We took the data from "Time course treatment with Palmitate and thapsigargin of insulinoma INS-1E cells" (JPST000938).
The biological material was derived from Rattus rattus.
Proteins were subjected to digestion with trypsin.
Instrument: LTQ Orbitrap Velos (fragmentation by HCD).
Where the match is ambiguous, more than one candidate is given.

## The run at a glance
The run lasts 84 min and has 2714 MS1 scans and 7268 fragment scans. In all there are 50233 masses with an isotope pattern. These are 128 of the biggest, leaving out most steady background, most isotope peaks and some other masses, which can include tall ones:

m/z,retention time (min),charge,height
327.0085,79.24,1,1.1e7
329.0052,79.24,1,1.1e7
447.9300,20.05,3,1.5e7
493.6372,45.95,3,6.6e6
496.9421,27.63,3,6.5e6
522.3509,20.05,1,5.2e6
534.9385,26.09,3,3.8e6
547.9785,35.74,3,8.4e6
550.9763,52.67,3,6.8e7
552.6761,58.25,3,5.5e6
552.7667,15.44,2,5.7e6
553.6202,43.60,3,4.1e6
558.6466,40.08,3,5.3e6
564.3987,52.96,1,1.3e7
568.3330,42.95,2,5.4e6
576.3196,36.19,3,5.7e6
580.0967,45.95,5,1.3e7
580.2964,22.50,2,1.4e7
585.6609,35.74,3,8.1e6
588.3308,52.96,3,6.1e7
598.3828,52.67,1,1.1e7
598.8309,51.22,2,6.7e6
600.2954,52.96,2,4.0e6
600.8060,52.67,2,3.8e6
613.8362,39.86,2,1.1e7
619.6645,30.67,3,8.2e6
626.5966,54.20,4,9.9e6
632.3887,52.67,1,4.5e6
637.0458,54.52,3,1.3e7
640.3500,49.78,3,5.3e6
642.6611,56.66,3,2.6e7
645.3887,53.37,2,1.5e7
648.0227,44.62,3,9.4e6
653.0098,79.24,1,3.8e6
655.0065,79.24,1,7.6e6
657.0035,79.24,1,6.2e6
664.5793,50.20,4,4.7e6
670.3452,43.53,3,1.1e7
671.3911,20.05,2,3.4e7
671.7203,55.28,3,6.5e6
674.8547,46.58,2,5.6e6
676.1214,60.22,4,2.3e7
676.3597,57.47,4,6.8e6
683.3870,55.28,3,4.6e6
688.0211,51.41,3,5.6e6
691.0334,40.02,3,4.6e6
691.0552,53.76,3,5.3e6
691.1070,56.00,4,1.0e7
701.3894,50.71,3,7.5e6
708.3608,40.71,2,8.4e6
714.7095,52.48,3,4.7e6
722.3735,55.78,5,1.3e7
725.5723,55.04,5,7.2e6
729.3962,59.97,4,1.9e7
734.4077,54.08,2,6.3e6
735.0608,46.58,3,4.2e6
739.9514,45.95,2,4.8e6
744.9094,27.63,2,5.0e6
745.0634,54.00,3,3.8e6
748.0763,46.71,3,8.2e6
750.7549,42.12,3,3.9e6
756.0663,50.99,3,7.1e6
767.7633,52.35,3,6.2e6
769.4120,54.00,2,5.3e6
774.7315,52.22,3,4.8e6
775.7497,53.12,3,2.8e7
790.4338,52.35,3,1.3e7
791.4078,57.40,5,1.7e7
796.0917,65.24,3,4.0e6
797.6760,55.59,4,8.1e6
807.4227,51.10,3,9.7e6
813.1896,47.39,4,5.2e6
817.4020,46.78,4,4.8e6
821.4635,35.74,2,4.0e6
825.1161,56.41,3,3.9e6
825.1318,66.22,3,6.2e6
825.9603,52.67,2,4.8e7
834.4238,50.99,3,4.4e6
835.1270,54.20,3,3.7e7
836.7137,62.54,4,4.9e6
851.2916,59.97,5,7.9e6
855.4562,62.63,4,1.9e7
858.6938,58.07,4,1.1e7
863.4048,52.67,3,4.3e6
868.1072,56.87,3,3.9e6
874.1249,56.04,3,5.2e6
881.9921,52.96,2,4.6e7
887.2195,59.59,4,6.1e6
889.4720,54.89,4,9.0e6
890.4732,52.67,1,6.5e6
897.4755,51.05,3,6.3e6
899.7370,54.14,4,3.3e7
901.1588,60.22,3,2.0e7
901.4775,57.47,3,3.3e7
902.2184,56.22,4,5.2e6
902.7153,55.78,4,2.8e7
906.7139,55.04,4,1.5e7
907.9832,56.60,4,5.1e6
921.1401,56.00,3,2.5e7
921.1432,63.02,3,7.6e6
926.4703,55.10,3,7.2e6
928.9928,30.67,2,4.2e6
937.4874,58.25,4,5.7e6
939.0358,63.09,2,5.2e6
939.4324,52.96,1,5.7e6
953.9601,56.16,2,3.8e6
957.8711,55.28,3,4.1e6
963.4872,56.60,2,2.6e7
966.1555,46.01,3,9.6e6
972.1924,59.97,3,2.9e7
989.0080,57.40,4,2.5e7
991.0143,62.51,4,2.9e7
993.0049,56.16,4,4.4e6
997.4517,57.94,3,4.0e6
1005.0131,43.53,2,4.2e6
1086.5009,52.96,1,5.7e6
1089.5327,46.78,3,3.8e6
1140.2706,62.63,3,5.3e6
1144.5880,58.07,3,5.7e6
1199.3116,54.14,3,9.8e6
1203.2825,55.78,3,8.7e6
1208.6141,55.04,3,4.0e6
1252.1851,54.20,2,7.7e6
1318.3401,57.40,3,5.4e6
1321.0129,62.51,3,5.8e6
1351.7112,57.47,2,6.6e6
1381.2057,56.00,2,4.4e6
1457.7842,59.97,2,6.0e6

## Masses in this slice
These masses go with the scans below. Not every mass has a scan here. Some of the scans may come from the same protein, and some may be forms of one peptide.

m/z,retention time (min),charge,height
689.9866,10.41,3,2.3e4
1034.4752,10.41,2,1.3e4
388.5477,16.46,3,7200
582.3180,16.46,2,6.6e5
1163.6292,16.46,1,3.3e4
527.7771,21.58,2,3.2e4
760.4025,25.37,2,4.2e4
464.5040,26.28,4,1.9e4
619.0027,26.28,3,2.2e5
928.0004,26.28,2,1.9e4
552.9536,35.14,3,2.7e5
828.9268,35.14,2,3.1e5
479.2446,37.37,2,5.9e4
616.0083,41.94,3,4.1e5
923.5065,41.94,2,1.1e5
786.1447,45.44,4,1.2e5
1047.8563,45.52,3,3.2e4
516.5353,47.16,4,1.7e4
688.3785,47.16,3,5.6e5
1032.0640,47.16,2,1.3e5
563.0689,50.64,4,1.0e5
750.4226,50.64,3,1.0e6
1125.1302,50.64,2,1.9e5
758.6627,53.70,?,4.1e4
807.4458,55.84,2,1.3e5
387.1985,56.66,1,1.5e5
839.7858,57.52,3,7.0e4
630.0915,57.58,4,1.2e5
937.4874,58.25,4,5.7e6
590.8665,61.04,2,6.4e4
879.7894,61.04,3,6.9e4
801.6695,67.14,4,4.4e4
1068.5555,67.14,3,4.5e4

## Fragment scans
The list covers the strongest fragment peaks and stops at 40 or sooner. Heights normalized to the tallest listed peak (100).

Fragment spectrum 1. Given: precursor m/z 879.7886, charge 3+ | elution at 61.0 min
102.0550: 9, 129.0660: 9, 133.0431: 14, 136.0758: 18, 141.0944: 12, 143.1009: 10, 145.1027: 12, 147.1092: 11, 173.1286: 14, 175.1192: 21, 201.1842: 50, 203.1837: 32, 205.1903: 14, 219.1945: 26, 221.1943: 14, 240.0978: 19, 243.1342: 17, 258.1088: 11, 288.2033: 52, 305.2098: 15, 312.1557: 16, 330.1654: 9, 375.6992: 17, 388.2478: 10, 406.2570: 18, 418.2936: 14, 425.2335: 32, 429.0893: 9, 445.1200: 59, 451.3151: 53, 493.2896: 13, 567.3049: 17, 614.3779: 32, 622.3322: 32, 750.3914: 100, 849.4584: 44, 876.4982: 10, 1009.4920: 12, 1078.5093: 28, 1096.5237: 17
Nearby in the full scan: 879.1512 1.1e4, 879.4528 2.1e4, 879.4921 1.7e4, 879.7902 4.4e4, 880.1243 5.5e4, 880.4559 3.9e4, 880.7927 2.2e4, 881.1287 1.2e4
ID: (itraq8)-TSEQVC(cam)SVLESLEQEYK(itraq8)
How sure: 0.99
What each peak is:
* 102.0550 = imm E
* 133.0431 = imm C(cam)
* 136.0758 = imm Y
* 305.2098 = cleaved tag
* 312.1557 = LES-H2O internal
* 330.1654 = LES internal
* 406.2570 = b1
* 451.3151 = y1
* 493.2896 = b2
* 614.3779 = y2
* 622.3322 = b3
* 750.3914 = b4
* 849.4584 = b5
* 1009.4920 = b6
* 1078.5093 = b7-H2O
* 1096.5237 = b7

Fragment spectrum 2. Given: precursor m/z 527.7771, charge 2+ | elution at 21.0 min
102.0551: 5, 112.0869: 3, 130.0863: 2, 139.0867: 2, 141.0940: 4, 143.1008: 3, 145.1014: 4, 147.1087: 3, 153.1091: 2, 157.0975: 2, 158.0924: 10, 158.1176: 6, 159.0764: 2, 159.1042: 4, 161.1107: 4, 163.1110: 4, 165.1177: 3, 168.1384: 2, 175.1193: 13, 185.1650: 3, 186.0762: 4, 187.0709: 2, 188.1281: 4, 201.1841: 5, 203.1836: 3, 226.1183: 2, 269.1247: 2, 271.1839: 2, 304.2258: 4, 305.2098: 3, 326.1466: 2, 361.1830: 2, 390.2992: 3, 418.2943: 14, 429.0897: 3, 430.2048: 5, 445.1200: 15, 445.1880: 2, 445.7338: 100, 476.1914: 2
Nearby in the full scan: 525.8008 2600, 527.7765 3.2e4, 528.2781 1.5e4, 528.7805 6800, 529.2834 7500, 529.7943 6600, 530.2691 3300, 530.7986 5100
ID: no reliable match

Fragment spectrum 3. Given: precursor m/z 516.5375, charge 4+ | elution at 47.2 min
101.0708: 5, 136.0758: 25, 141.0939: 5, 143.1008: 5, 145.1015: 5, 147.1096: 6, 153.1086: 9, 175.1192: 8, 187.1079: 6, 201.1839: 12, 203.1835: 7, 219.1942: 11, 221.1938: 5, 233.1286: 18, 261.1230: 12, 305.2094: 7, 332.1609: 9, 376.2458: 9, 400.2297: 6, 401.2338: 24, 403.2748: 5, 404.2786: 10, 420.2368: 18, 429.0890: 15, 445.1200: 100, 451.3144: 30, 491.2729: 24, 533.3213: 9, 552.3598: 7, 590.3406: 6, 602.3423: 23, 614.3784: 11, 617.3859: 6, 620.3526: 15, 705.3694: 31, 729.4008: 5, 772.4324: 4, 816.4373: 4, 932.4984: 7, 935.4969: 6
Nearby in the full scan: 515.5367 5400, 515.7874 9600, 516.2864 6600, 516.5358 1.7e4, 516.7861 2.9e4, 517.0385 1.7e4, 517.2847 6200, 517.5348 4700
ID: (itraq8)-ADVDVQPYAFTTK(itraq8)
How sure: 0.99
What each peak is:
* 101.0708 = imm Q
* 136.0758 = imm Y
* 305.2094 = cleaved tag
* 332.1609 = PYA internal
* 376.2458 = b1
* 451.3144 = y1
* 491.2729 = b2
* 552.3598 = y2
* 590.3406 = b3
* 705.3694 = b4
* 932.4984 = b6

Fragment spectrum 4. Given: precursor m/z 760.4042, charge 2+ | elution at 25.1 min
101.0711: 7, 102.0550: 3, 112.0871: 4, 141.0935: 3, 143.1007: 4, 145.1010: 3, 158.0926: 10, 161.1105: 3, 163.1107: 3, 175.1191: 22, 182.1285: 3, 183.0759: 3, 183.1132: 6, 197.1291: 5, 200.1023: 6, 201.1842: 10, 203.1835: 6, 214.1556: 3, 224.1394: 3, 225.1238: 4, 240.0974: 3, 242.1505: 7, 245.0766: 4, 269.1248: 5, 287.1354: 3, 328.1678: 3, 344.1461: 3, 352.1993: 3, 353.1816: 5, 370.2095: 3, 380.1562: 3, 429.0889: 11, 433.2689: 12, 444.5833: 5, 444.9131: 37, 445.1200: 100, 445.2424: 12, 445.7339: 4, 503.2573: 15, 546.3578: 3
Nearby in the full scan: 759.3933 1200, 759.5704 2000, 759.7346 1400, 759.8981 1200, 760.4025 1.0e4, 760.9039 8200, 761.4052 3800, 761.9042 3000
ID: (itraq8)-QLQVEDAQER
How sure: 0.90
What each peak is:
* 101.0711 = imm Q
* 102.0550 = imm E
* 112.0871 = imm R-NH3
* 158.0926 = y1-NH3
* 175.1191 = y1
* 287.1354 = y2-NH3
* 433.2689 = b1
* 503.2573 = y4
* 546.3578 = b2

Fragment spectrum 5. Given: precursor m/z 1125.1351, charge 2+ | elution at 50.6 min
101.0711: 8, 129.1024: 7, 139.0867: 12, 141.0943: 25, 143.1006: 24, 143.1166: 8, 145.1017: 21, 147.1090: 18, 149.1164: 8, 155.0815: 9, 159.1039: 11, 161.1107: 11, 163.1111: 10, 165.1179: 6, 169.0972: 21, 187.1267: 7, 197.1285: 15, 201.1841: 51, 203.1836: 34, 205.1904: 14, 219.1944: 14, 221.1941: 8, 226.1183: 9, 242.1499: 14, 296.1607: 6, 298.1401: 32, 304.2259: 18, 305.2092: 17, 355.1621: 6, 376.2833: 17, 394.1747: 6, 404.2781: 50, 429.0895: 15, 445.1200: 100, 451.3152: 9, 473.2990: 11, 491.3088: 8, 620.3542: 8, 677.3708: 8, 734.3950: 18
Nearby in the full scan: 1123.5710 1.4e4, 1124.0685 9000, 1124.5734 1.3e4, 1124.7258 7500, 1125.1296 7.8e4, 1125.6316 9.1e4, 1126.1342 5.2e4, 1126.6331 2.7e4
ID: (itraq8)-VSEGGPAEIAGLQIGDK(itraq8)
How sure: 0.90
What each peak is:
* 101.0711 = imm Q
* 305.2092 = cleaved tag
* 376.2833 = a1
* 404.2781 = b1
* 451.3152 = y1
* 473.2990 = b2-H2O
* 491.3088 = b2
* 620.3542 = b3
* 677.3708 = b4
* 734.3950 = b5

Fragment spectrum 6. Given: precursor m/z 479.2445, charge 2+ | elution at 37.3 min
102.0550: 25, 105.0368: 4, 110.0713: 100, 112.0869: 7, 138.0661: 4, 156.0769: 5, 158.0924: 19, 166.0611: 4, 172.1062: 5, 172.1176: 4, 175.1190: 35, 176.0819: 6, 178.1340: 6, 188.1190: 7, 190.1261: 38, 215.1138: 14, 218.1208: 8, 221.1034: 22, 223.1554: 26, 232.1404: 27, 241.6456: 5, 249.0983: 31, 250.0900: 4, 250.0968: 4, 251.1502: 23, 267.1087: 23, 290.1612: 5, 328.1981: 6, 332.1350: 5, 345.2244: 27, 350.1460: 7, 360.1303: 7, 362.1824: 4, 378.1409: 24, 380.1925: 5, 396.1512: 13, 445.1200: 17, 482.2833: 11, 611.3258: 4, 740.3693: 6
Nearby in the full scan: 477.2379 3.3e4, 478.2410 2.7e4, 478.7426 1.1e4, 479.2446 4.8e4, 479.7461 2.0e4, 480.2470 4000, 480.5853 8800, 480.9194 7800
ID: unassigned

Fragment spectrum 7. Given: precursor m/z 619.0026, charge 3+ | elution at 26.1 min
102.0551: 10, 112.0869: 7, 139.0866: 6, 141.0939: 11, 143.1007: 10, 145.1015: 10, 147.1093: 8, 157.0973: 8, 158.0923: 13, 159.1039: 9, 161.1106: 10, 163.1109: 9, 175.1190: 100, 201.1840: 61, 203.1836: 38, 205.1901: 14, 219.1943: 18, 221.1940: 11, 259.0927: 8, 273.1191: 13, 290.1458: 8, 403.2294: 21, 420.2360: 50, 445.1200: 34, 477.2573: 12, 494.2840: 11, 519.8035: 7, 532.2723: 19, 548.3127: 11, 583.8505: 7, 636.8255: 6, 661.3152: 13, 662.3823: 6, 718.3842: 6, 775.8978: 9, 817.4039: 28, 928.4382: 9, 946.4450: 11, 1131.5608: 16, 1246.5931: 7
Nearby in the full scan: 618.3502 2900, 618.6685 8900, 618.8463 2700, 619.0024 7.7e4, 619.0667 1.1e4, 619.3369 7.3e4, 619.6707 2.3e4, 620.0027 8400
ID: (itraq8)-DGK(itraq8)EGVEEIDR
How sure: 0.99
What each peak is:
* 102.0551 = imm E
* 112.0869 = imm R-NH3
* 157.0973 = GV internal
* 158.0923 = y1-NH3
* 175.1190 = y1
* 259.0927 = EE internal
* 273.1191 = y2-NH3
* 290.1458 = y2
* 403.2294 = y3
* 420.2360 = b1
* 477.2573 = b2
* 519.8035 = b4^2
* 532.2723 = y4
* 548.3127 = b5^2
* 661.3152 = y5
* 718.3842 = y10^2
* 817.4039 = y7
* 928.4382 = y8-H2O
* 946.4450 = y8

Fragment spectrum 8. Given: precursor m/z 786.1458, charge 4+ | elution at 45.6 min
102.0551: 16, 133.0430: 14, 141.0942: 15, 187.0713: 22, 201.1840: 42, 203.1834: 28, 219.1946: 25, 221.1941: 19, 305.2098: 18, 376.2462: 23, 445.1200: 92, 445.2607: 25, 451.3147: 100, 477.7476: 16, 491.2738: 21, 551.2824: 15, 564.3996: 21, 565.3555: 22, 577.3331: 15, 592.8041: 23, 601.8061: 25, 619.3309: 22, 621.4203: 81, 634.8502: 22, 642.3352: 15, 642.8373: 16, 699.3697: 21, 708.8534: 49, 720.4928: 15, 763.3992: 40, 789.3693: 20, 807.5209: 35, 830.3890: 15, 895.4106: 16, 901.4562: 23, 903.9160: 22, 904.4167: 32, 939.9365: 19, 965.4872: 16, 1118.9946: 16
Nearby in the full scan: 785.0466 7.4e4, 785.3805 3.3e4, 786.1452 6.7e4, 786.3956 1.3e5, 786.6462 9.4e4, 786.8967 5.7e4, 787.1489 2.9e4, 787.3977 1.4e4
ID: (itraq8)-ANEPTHFTVDC(cam)TEAGEGDVSVGIK(itraq8)
How sure: 0.99
What each peak is:
* 102.0551 = imm E
* 133.0430 = imm C(cam)
* 187.0713 = GE internal
* 305.2098 = cleaved tag
* 376.2462 = b1
* 451.3147 = y1
* 477.7476 = b6^2
* 551.2824 = b7^2
* 564.3996 = y2
* 592.8041 = b8-H2O^2
* 601.8061 = b8^2
* 619.3309 = b3
* 621.4203 = y3
* 642.3352 = b9-H2O^2
* 642.8373 = b9-H2O^2 M+1
* 708.8534 = b10^2
* 720.4928 = y4
* 807.5209 = y5
* 830.3890 = b12-H2O^2
* 903.9160 = b13^2
* 904.4167 = b13^2 M+1

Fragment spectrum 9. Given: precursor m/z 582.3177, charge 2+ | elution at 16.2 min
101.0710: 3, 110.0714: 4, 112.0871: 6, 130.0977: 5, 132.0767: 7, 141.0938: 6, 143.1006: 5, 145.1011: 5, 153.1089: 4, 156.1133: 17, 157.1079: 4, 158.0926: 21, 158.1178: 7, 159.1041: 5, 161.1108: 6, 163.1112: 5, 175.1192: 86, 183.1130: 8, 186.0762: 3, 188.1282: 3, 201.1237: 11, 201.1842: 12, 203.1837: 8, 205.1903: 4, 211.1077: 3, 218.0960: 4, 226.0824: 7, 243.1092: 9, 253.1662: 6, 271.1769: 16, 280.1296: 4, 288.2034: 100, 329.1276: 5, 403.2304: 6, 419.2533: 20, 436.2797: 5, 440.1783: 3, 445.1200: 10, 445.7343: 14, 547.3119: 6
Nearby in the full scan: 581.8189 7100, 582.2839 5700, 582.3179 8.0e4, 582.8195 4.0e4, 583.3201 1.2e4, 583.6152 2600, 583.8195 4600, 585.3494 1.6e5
ID: (itraq8)-NQVDDIR
How sure: 0.99
What each peak is:
* 101.0710 = imm Q
* 112.0871 = imm R-NH3
* 157.1079 = y1-H2O
* 158.0926 = y1-NH3
* 175.1192 = y1
* 271.1769 = y2-NH3
* 288.2034 = y2
* 403.2304 = y3
* 419.2533 = b1
* 547.3119 = b2

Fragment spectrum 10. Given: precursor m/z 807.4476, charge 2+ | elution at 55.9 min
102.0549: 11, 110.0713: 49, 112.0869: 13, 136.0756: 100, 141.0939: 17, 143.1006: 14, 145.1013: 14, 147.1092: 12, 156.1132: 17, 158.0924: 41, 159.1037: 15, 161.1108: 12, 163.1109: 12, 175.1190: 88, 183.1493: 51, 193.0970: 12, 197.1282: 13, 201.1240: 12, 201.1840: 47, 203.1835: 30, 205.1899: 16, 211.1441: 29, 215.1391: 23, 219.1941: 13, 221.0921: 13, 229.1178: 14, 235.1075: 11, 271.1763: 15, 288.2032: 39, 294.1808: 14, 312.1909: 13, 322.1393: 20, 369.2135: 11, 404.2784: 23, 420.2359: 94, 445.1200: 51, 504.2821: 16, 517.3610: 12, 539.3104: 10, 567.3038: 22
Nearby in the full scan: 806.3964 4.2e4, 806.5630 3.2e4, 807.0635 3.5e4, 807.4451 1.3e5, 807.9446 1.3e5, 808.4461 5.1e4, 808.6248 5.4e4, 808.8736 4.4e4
ID: (itraq8)-DFPLTGYVELR
How sure: 0.90
What each peak is:
* 102.0549 = imm E
* 112.0869 = imm R-NH3
* 136.0756 = imm Y
* 158.0924 = y1-NH3
* 175.1190 = y1
* 271.1763 = y2-NH3
* 288.2032 = y2
* 294.1808 = PLT-H2O internal
* 312.1909 = PLT internal
* 322.1393 = TGY internal
* 369.2135 = PLTG internal
* 420.2359 = b1
* 539.3104 = a2
* 567.3038 = b2

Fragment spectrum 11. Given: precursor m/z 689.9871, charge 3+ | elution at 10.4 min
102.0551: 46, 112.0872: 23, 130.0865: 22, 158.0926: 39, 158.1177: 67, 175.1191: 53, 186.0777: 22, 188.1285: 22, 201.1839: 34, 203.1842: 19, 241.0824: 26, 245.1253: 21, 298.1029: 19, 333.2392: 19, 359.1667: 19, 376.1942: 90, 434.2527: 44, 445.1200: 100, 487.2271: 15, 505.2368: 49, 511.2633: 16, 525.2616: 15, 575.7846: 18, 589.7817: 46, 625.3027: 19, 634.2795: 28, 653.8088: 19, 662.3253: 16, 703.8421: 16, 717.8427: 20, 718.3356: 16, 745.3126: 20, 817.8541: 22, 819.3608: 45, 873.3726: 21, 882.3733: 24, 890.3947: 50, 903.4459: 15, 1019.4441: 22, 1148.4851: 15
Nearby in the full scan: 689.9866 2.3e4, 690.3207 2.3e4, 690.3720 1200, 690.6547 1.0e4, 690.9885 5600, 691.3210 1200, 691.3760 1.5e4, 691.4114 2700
ID: (itraq8)-EGSRGEEEAGQEEGGSR
How sure: 0.99
What each peak is:
* 102.0551 = imm E
* 112.0872 = imm R-NH3
* 158.0926 = y1-NH3
* 175.1191 = y1
* 245.1253 = y2-NH3
* 359.1667 = y4-NH3
* 376.1942 = y4
* 434.2527 = b1
* 487.2271 = y5-H2O
* 505.2368 = y5
* 525.2616 = b7^2
* 589.7817 = b8^2
* 625.3027 = b9^2
* 634.2795 = y6
* 653.8088 = b10^2
* 717.8427 = b11^2
* 718.3356 = b11^2 M+1
* 745.3126 = y7-NH3
* 817.8541 = y16^2
* 819.3608 = y8
* 873.3726 = y9-NH3
* 890.3947 = y9
* 903.4459 = b6-NH3
* 1019.4441 = y10
* 1148.4851 = y11

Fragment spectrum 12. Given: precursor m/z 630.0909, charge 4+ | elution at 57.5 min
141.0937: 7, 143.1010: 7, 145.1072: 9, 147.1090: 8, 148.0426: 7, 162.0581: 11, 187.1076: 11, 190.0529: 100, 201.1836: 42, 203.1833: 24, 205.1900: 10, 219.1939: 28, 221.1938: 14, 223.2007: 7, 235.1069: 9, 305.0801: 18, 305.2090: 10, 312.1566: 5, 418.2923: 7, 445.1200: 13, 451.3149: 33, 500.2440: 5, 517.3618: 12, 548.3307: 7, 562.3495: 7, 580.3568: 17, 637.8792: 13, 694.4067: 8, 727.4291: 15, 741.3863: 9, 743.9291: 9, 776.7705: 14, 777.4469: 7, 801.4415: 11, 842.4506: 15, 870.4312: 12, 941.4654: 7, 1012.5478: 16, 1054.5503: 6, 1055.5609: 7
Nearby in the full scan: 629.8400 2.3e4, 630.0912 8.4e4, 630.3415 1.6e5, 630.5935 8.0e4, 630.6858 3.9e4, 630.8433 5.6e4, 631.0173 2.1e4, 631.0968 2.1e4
ID: (ac)-M(ox)DVERLQEALK(itraq8)DFEK(itraq8)
How sure: 0.99
What each peak is:
* 162.0581 = a1
* 190.0529 = b1
* 305.0801 = b2
* 305.2090 = cleaved tag
* 451.3149 = y1
* 500.2440 = DVER internal
* 548.3307 = K(itraq8)D internal
* 562.3495 = y2-H2O
* 580.3568 = y2
* 637.8792 = y5^2
* 727.4291 = y3
* 776.7705 = y14^3
* 842.4506 = y4

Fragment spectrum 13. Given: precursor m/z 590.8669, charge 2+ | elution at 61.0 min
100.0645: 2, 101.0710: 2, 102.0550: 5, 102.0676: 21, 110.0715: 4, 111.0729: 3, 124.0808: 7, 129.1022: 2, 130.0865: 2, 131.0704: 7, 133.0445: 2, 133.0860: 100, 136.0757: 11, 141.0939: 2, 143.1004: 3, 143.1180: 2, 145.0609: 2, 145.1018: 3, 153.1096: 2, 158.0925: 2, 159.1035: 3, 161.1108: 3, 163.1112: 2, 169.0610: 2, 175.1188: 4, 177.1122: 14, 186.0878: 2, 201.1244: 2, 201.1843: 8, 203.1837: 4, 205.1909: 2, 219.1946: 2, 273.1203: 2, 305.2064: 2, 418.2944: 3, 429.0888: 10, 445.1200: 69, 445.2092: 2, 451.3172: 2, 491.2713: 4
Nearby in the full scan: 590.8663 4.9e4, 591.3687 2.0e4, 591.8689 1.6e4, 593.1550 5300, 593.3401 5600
ID: unknown

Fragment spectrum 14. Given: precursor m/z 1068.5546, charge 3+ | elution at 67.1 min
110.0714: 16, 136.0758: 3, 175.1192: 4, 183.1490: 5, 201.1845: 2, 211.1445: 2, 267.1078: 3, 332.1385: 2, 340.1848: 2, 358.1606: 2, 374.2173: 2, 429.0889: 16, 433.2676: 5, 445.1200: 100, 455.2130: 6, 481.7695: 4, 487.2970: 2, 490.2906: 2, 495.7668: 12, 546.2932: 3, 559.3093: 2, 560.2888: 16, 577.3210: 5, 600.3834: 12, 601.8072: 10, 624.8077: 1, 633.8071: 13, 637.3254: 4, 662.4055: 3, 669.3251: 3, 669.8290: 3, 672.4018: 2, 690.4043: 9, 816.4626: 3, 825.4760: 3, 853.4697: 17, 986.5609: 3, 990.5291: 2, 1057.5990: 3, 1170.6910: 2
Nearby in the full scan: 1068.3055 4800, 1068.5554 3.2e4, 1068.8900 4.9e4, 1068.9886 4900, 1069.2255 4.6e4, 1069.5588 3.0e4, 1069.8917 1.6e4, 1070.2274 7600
ID: (itraq8)-QGSLYHEM(ox)AIEPLEDIAAVTDILAQR
How sure: 0.99
What each peak is:
* 110.0714 = imm H
* 136.0758 = imm Y
* 175.1192 = y1
* 183.1490 = PL-CO internal
* 211.1445 = PL internal
* 267.1078 = HE internal
* 340.1848 = IEP internal
* 358.1606 = LED internal
* 374.2173 = y3
* 433.2676 = b1
* 455.2130 = PLED internal
* 487.2970 = y4
* 490.2906 = b2
* 495.7668 = b6^2
* 559.3093 = b3-H2O
* 560.2888 = b7^2
* 577.3210 = b3
* 600.3834 = y5
* 624.8077 = b8-H2O^2
* 633.8071 = b8^2
* 662.4055 = a4
* 669.3251 = b9^2
* 669.8290 = b9^2 M+1
* 672.4018 = b4-H2O
* 690.4043 = b4
* 816.4626 = y7
* 825.4760 = a5
* 853.4697 = b5
* 986.5609 = y9
* 990.5291 = b6
* 1057.5990 = y10
* 1170.6910 = y11

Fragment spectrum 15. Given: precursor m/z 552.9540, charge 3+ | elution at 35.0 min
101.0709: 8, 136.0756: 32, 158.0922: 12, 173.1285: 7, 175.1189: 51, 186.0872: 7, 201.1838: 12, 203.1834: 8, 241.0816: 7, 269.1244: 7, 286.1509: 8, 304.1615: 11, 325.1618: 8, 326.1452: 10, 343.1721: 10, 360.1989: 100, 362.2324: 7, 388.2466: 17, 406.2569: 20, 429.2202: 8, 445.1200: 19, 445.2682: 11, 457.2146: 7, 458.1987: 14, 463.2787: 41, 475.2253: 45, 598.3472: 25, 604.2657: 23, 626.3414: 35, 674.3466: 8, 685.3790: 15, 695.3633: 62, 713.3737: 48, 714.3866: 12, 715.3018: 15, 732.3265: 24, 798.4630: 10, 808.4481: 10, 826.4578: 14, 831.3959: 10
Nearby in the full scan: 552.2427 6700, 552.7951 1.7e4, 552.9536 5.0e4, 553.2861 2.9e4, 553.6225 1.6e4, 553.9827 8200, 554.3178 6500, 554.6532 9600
ID: (itraq8)-TGYSLVQEN(deam)GQR
How sure: 0.99
What each peak is:
* 101.0709 = imm Q
* 136.0756 = imm Y
* 158.0922 = y1-NH3
* 175.1189 = y1
* 186.0872 = GQ internal
* 286.1509 = y2-NH3
* 343.1721 = y3-NH3
* 360.1989 = y3
* 406.2569 = b1
* 445.2682 = b2-H2O
* 457.2146 = y4-H2O
* 458.1987 = y4-NH3
* 463.2787 = b2
* 475.2253 = y4
* 598.3472 = a3
* 604.2657 = y5
* 626.3414 = b3
* 685.3790 = a4
* 695.3633 = b4-H2O
* 713.3737 = b4
* 714.3866 = b4 M+1
* 715.3018 = y6-NH3
* 732.3265 = y6
* 798.4630 = a5
* 808.4481 = b5-H2O
* 826.4578 = b5
* 831.3959 = y7

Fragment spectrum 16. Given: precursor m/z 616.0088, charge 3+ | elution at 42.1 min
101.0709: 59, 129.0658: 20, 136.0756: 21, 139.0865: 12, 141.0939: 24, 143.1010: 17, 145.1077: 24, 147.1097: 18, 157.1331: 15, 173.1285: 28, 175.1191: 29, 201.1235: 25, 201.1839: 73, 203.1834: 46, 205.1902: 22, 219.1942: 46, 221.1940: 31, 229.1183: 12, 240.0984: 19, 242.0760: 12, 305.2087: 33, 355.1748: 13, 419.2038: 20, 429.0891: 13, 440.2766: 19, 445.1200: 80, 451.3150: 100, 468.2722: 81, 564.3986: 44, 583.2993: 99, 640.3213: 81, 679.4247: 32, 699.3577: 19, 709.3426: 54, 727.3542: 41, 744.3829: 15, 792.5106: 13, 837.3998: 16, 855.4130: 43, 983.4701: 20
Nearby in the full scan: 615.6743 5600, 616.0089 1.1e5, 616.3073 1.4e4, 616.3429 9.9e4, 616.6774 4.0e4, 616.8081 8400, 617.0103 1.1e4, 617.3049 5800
ID: (itraq8)-YDGSQQALDLK(itraq8)
How sure: 0.99
What each peak is:
* 101.0709 = imm Q
* 136.0756 = imm Y
* 201.1235 = LD-CO internal
* 229.1183 = LD internal
* 305.2087 = cleaved tag
* 440.2766 = a1
* 451.3150 = y1
* 468.2722 = b1
* 564.3986 = y2
* 583.2993 = b2
* 640.3213 = b3
* 679.4247 = y3
* 699.3577 = a4
* 709.3426 = b4-H2O
* 727.3542 = b4
* 792.5106 = y4
* 837.3998 = b5-H2O
* 855.4130 = b5
* 983.4701 = b6

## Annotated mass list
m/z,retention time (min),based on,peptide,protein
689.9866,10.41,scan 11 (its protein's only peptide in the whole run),(itraq8)-EGSRGEEEAGQEEGGSR,Huwe1 (rests on one peptide)
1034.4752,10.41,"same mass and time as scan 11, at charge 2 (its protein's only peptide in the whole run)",(itraq8)-EGSRGEEEAGQEEGGSR,Huwe1 (rests on one peptide)
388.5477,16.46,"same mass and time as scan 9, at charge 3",(itraq8)-NQVDDIR,Dnajc6
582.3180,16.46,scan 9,(itraq8)-NQVDDIR,Dnajc6
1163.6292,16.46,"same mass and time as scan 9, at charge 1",(itraq8)-NQVDDIR,Dnajc6
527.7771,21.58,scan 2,unknown,-
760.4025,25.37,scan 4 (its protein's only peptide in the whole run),(itraq8)-QLQVEDAQER,Shank3 (rests on one peptide)
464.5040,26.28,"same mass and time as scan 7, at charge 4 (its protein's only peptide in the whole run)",(itraq8)-DGK(itraq8)EGVEEIDR,Prpf38b (rests on one peptide)
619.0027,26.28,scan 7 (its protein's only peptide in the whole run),(itraq8)-DGK(itraq8)EGVEEIDR,Prpf38b (rests on one peptide)
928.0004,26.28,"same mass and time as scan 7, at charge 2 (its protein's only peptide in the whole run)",(itraq8)-DGK(itraq8)EGVEEIDR,Prpf38b (rests on one peptide)
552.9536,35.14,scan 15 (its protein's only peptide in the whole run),(itraq8)-TGYSLVQEN(deam)GQR,A1cf (rests on one peptide)
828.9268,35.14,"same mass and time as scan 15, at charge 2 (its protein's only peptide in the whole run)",(itraq8)-TGYSLVQEN(deam)GQR,A1cf (rests on one peptide)
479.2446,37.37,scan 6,unknown,-
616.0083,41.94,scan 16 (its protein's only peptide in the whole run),(itraq8)-YDGSQQALDLK(itraq8),Nxf1 (rests on one peptide)
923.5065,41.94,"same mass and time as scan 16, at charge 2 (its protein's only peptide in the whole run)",(itraq8)-YDGSQQALDLK(itraq8),Nxf1 (rests on one peptide)
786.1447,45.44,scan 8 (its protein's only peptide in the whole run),(itraq8)-ANEPTHFTVDC(cam)TEAGEGDVSVGIK(itraq8),Flnb (rests on one peptide)
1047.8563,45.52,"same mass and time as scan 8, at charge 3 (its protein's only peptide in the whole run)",(itraq8)-ANEPTHFTVDC(cam)TEAGEGDVSVGIK(itraq8),Flnb (rests on one peptide)
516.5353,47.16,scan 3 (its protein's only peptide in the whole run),(itraq8)-ADVDVQPYAFTTK(itraq8),Gtpbp4 (rests on one peptide)
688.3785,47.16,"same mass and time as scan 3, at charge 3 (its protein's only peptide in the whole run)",(itraq8)-ADVDVQPYAFTTK(itraq8),Gtpbp4 (rests on one peptide)
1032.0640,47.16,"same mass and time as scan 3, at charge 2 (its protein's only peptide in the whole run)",(itraq8)-ADVDVQPYAFTTK(itraq8),Gtpbp4 (rests on one peptide)
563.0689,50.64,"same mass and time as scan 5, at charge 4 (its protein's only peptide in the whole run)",(itraq8)-VSEGGPAEIAGLQIGDK(itraq8),Tax1bp3 (rests on one peptide)
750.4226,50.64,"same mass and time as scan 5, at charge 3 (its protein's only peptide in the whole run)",(itraq8)-VSEGGPAEIAGLQIGDK(itraq8),Tax1bp3 (rests on one peptide)
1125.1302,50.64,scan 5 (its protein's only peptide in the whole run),(itraq8)-VSEGGPAEIAGLQIGDK(itraq8),Tax1bp3 (rests on one peptide)
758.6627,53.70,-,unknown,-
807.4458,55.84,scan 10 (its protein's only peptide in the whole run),(itraq8)-DFPLTGYVELR,Ndufs3 (rests on one peptide)
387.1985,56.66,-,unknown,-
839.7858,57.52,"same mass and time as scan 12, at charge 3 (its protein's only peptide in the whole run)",(ac)-M(ox)DVERLQEALK(itraq8)DFEK(itraq8),Ppp4r2 (rests on one peptide)
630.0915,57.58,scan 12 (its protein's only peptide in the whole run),(ac)-M(ox)DVERLQEALK(itraq8)DFEK(itraq8),Ppp4r2 (rests on one peptide)
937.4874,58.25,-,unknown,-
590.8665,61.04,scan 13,unknown,-
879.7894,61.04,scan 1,(itraq8)-TSEQVC(cam)SVLESLEQEYK(itraq8),Trio
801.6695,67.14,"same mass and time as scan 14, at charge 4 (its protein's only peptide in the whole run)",(itraq8)-QGSLYHEM(ox)AIEPLEDIAAVTDILAQR,Rtkn (rests on one peptide)
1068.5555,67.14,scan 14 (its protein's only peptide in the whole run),(itraq8)-QGSLYHEM(ox)AIEPLEDIAAVTDILAQR,Rtkn (rests on one peptide)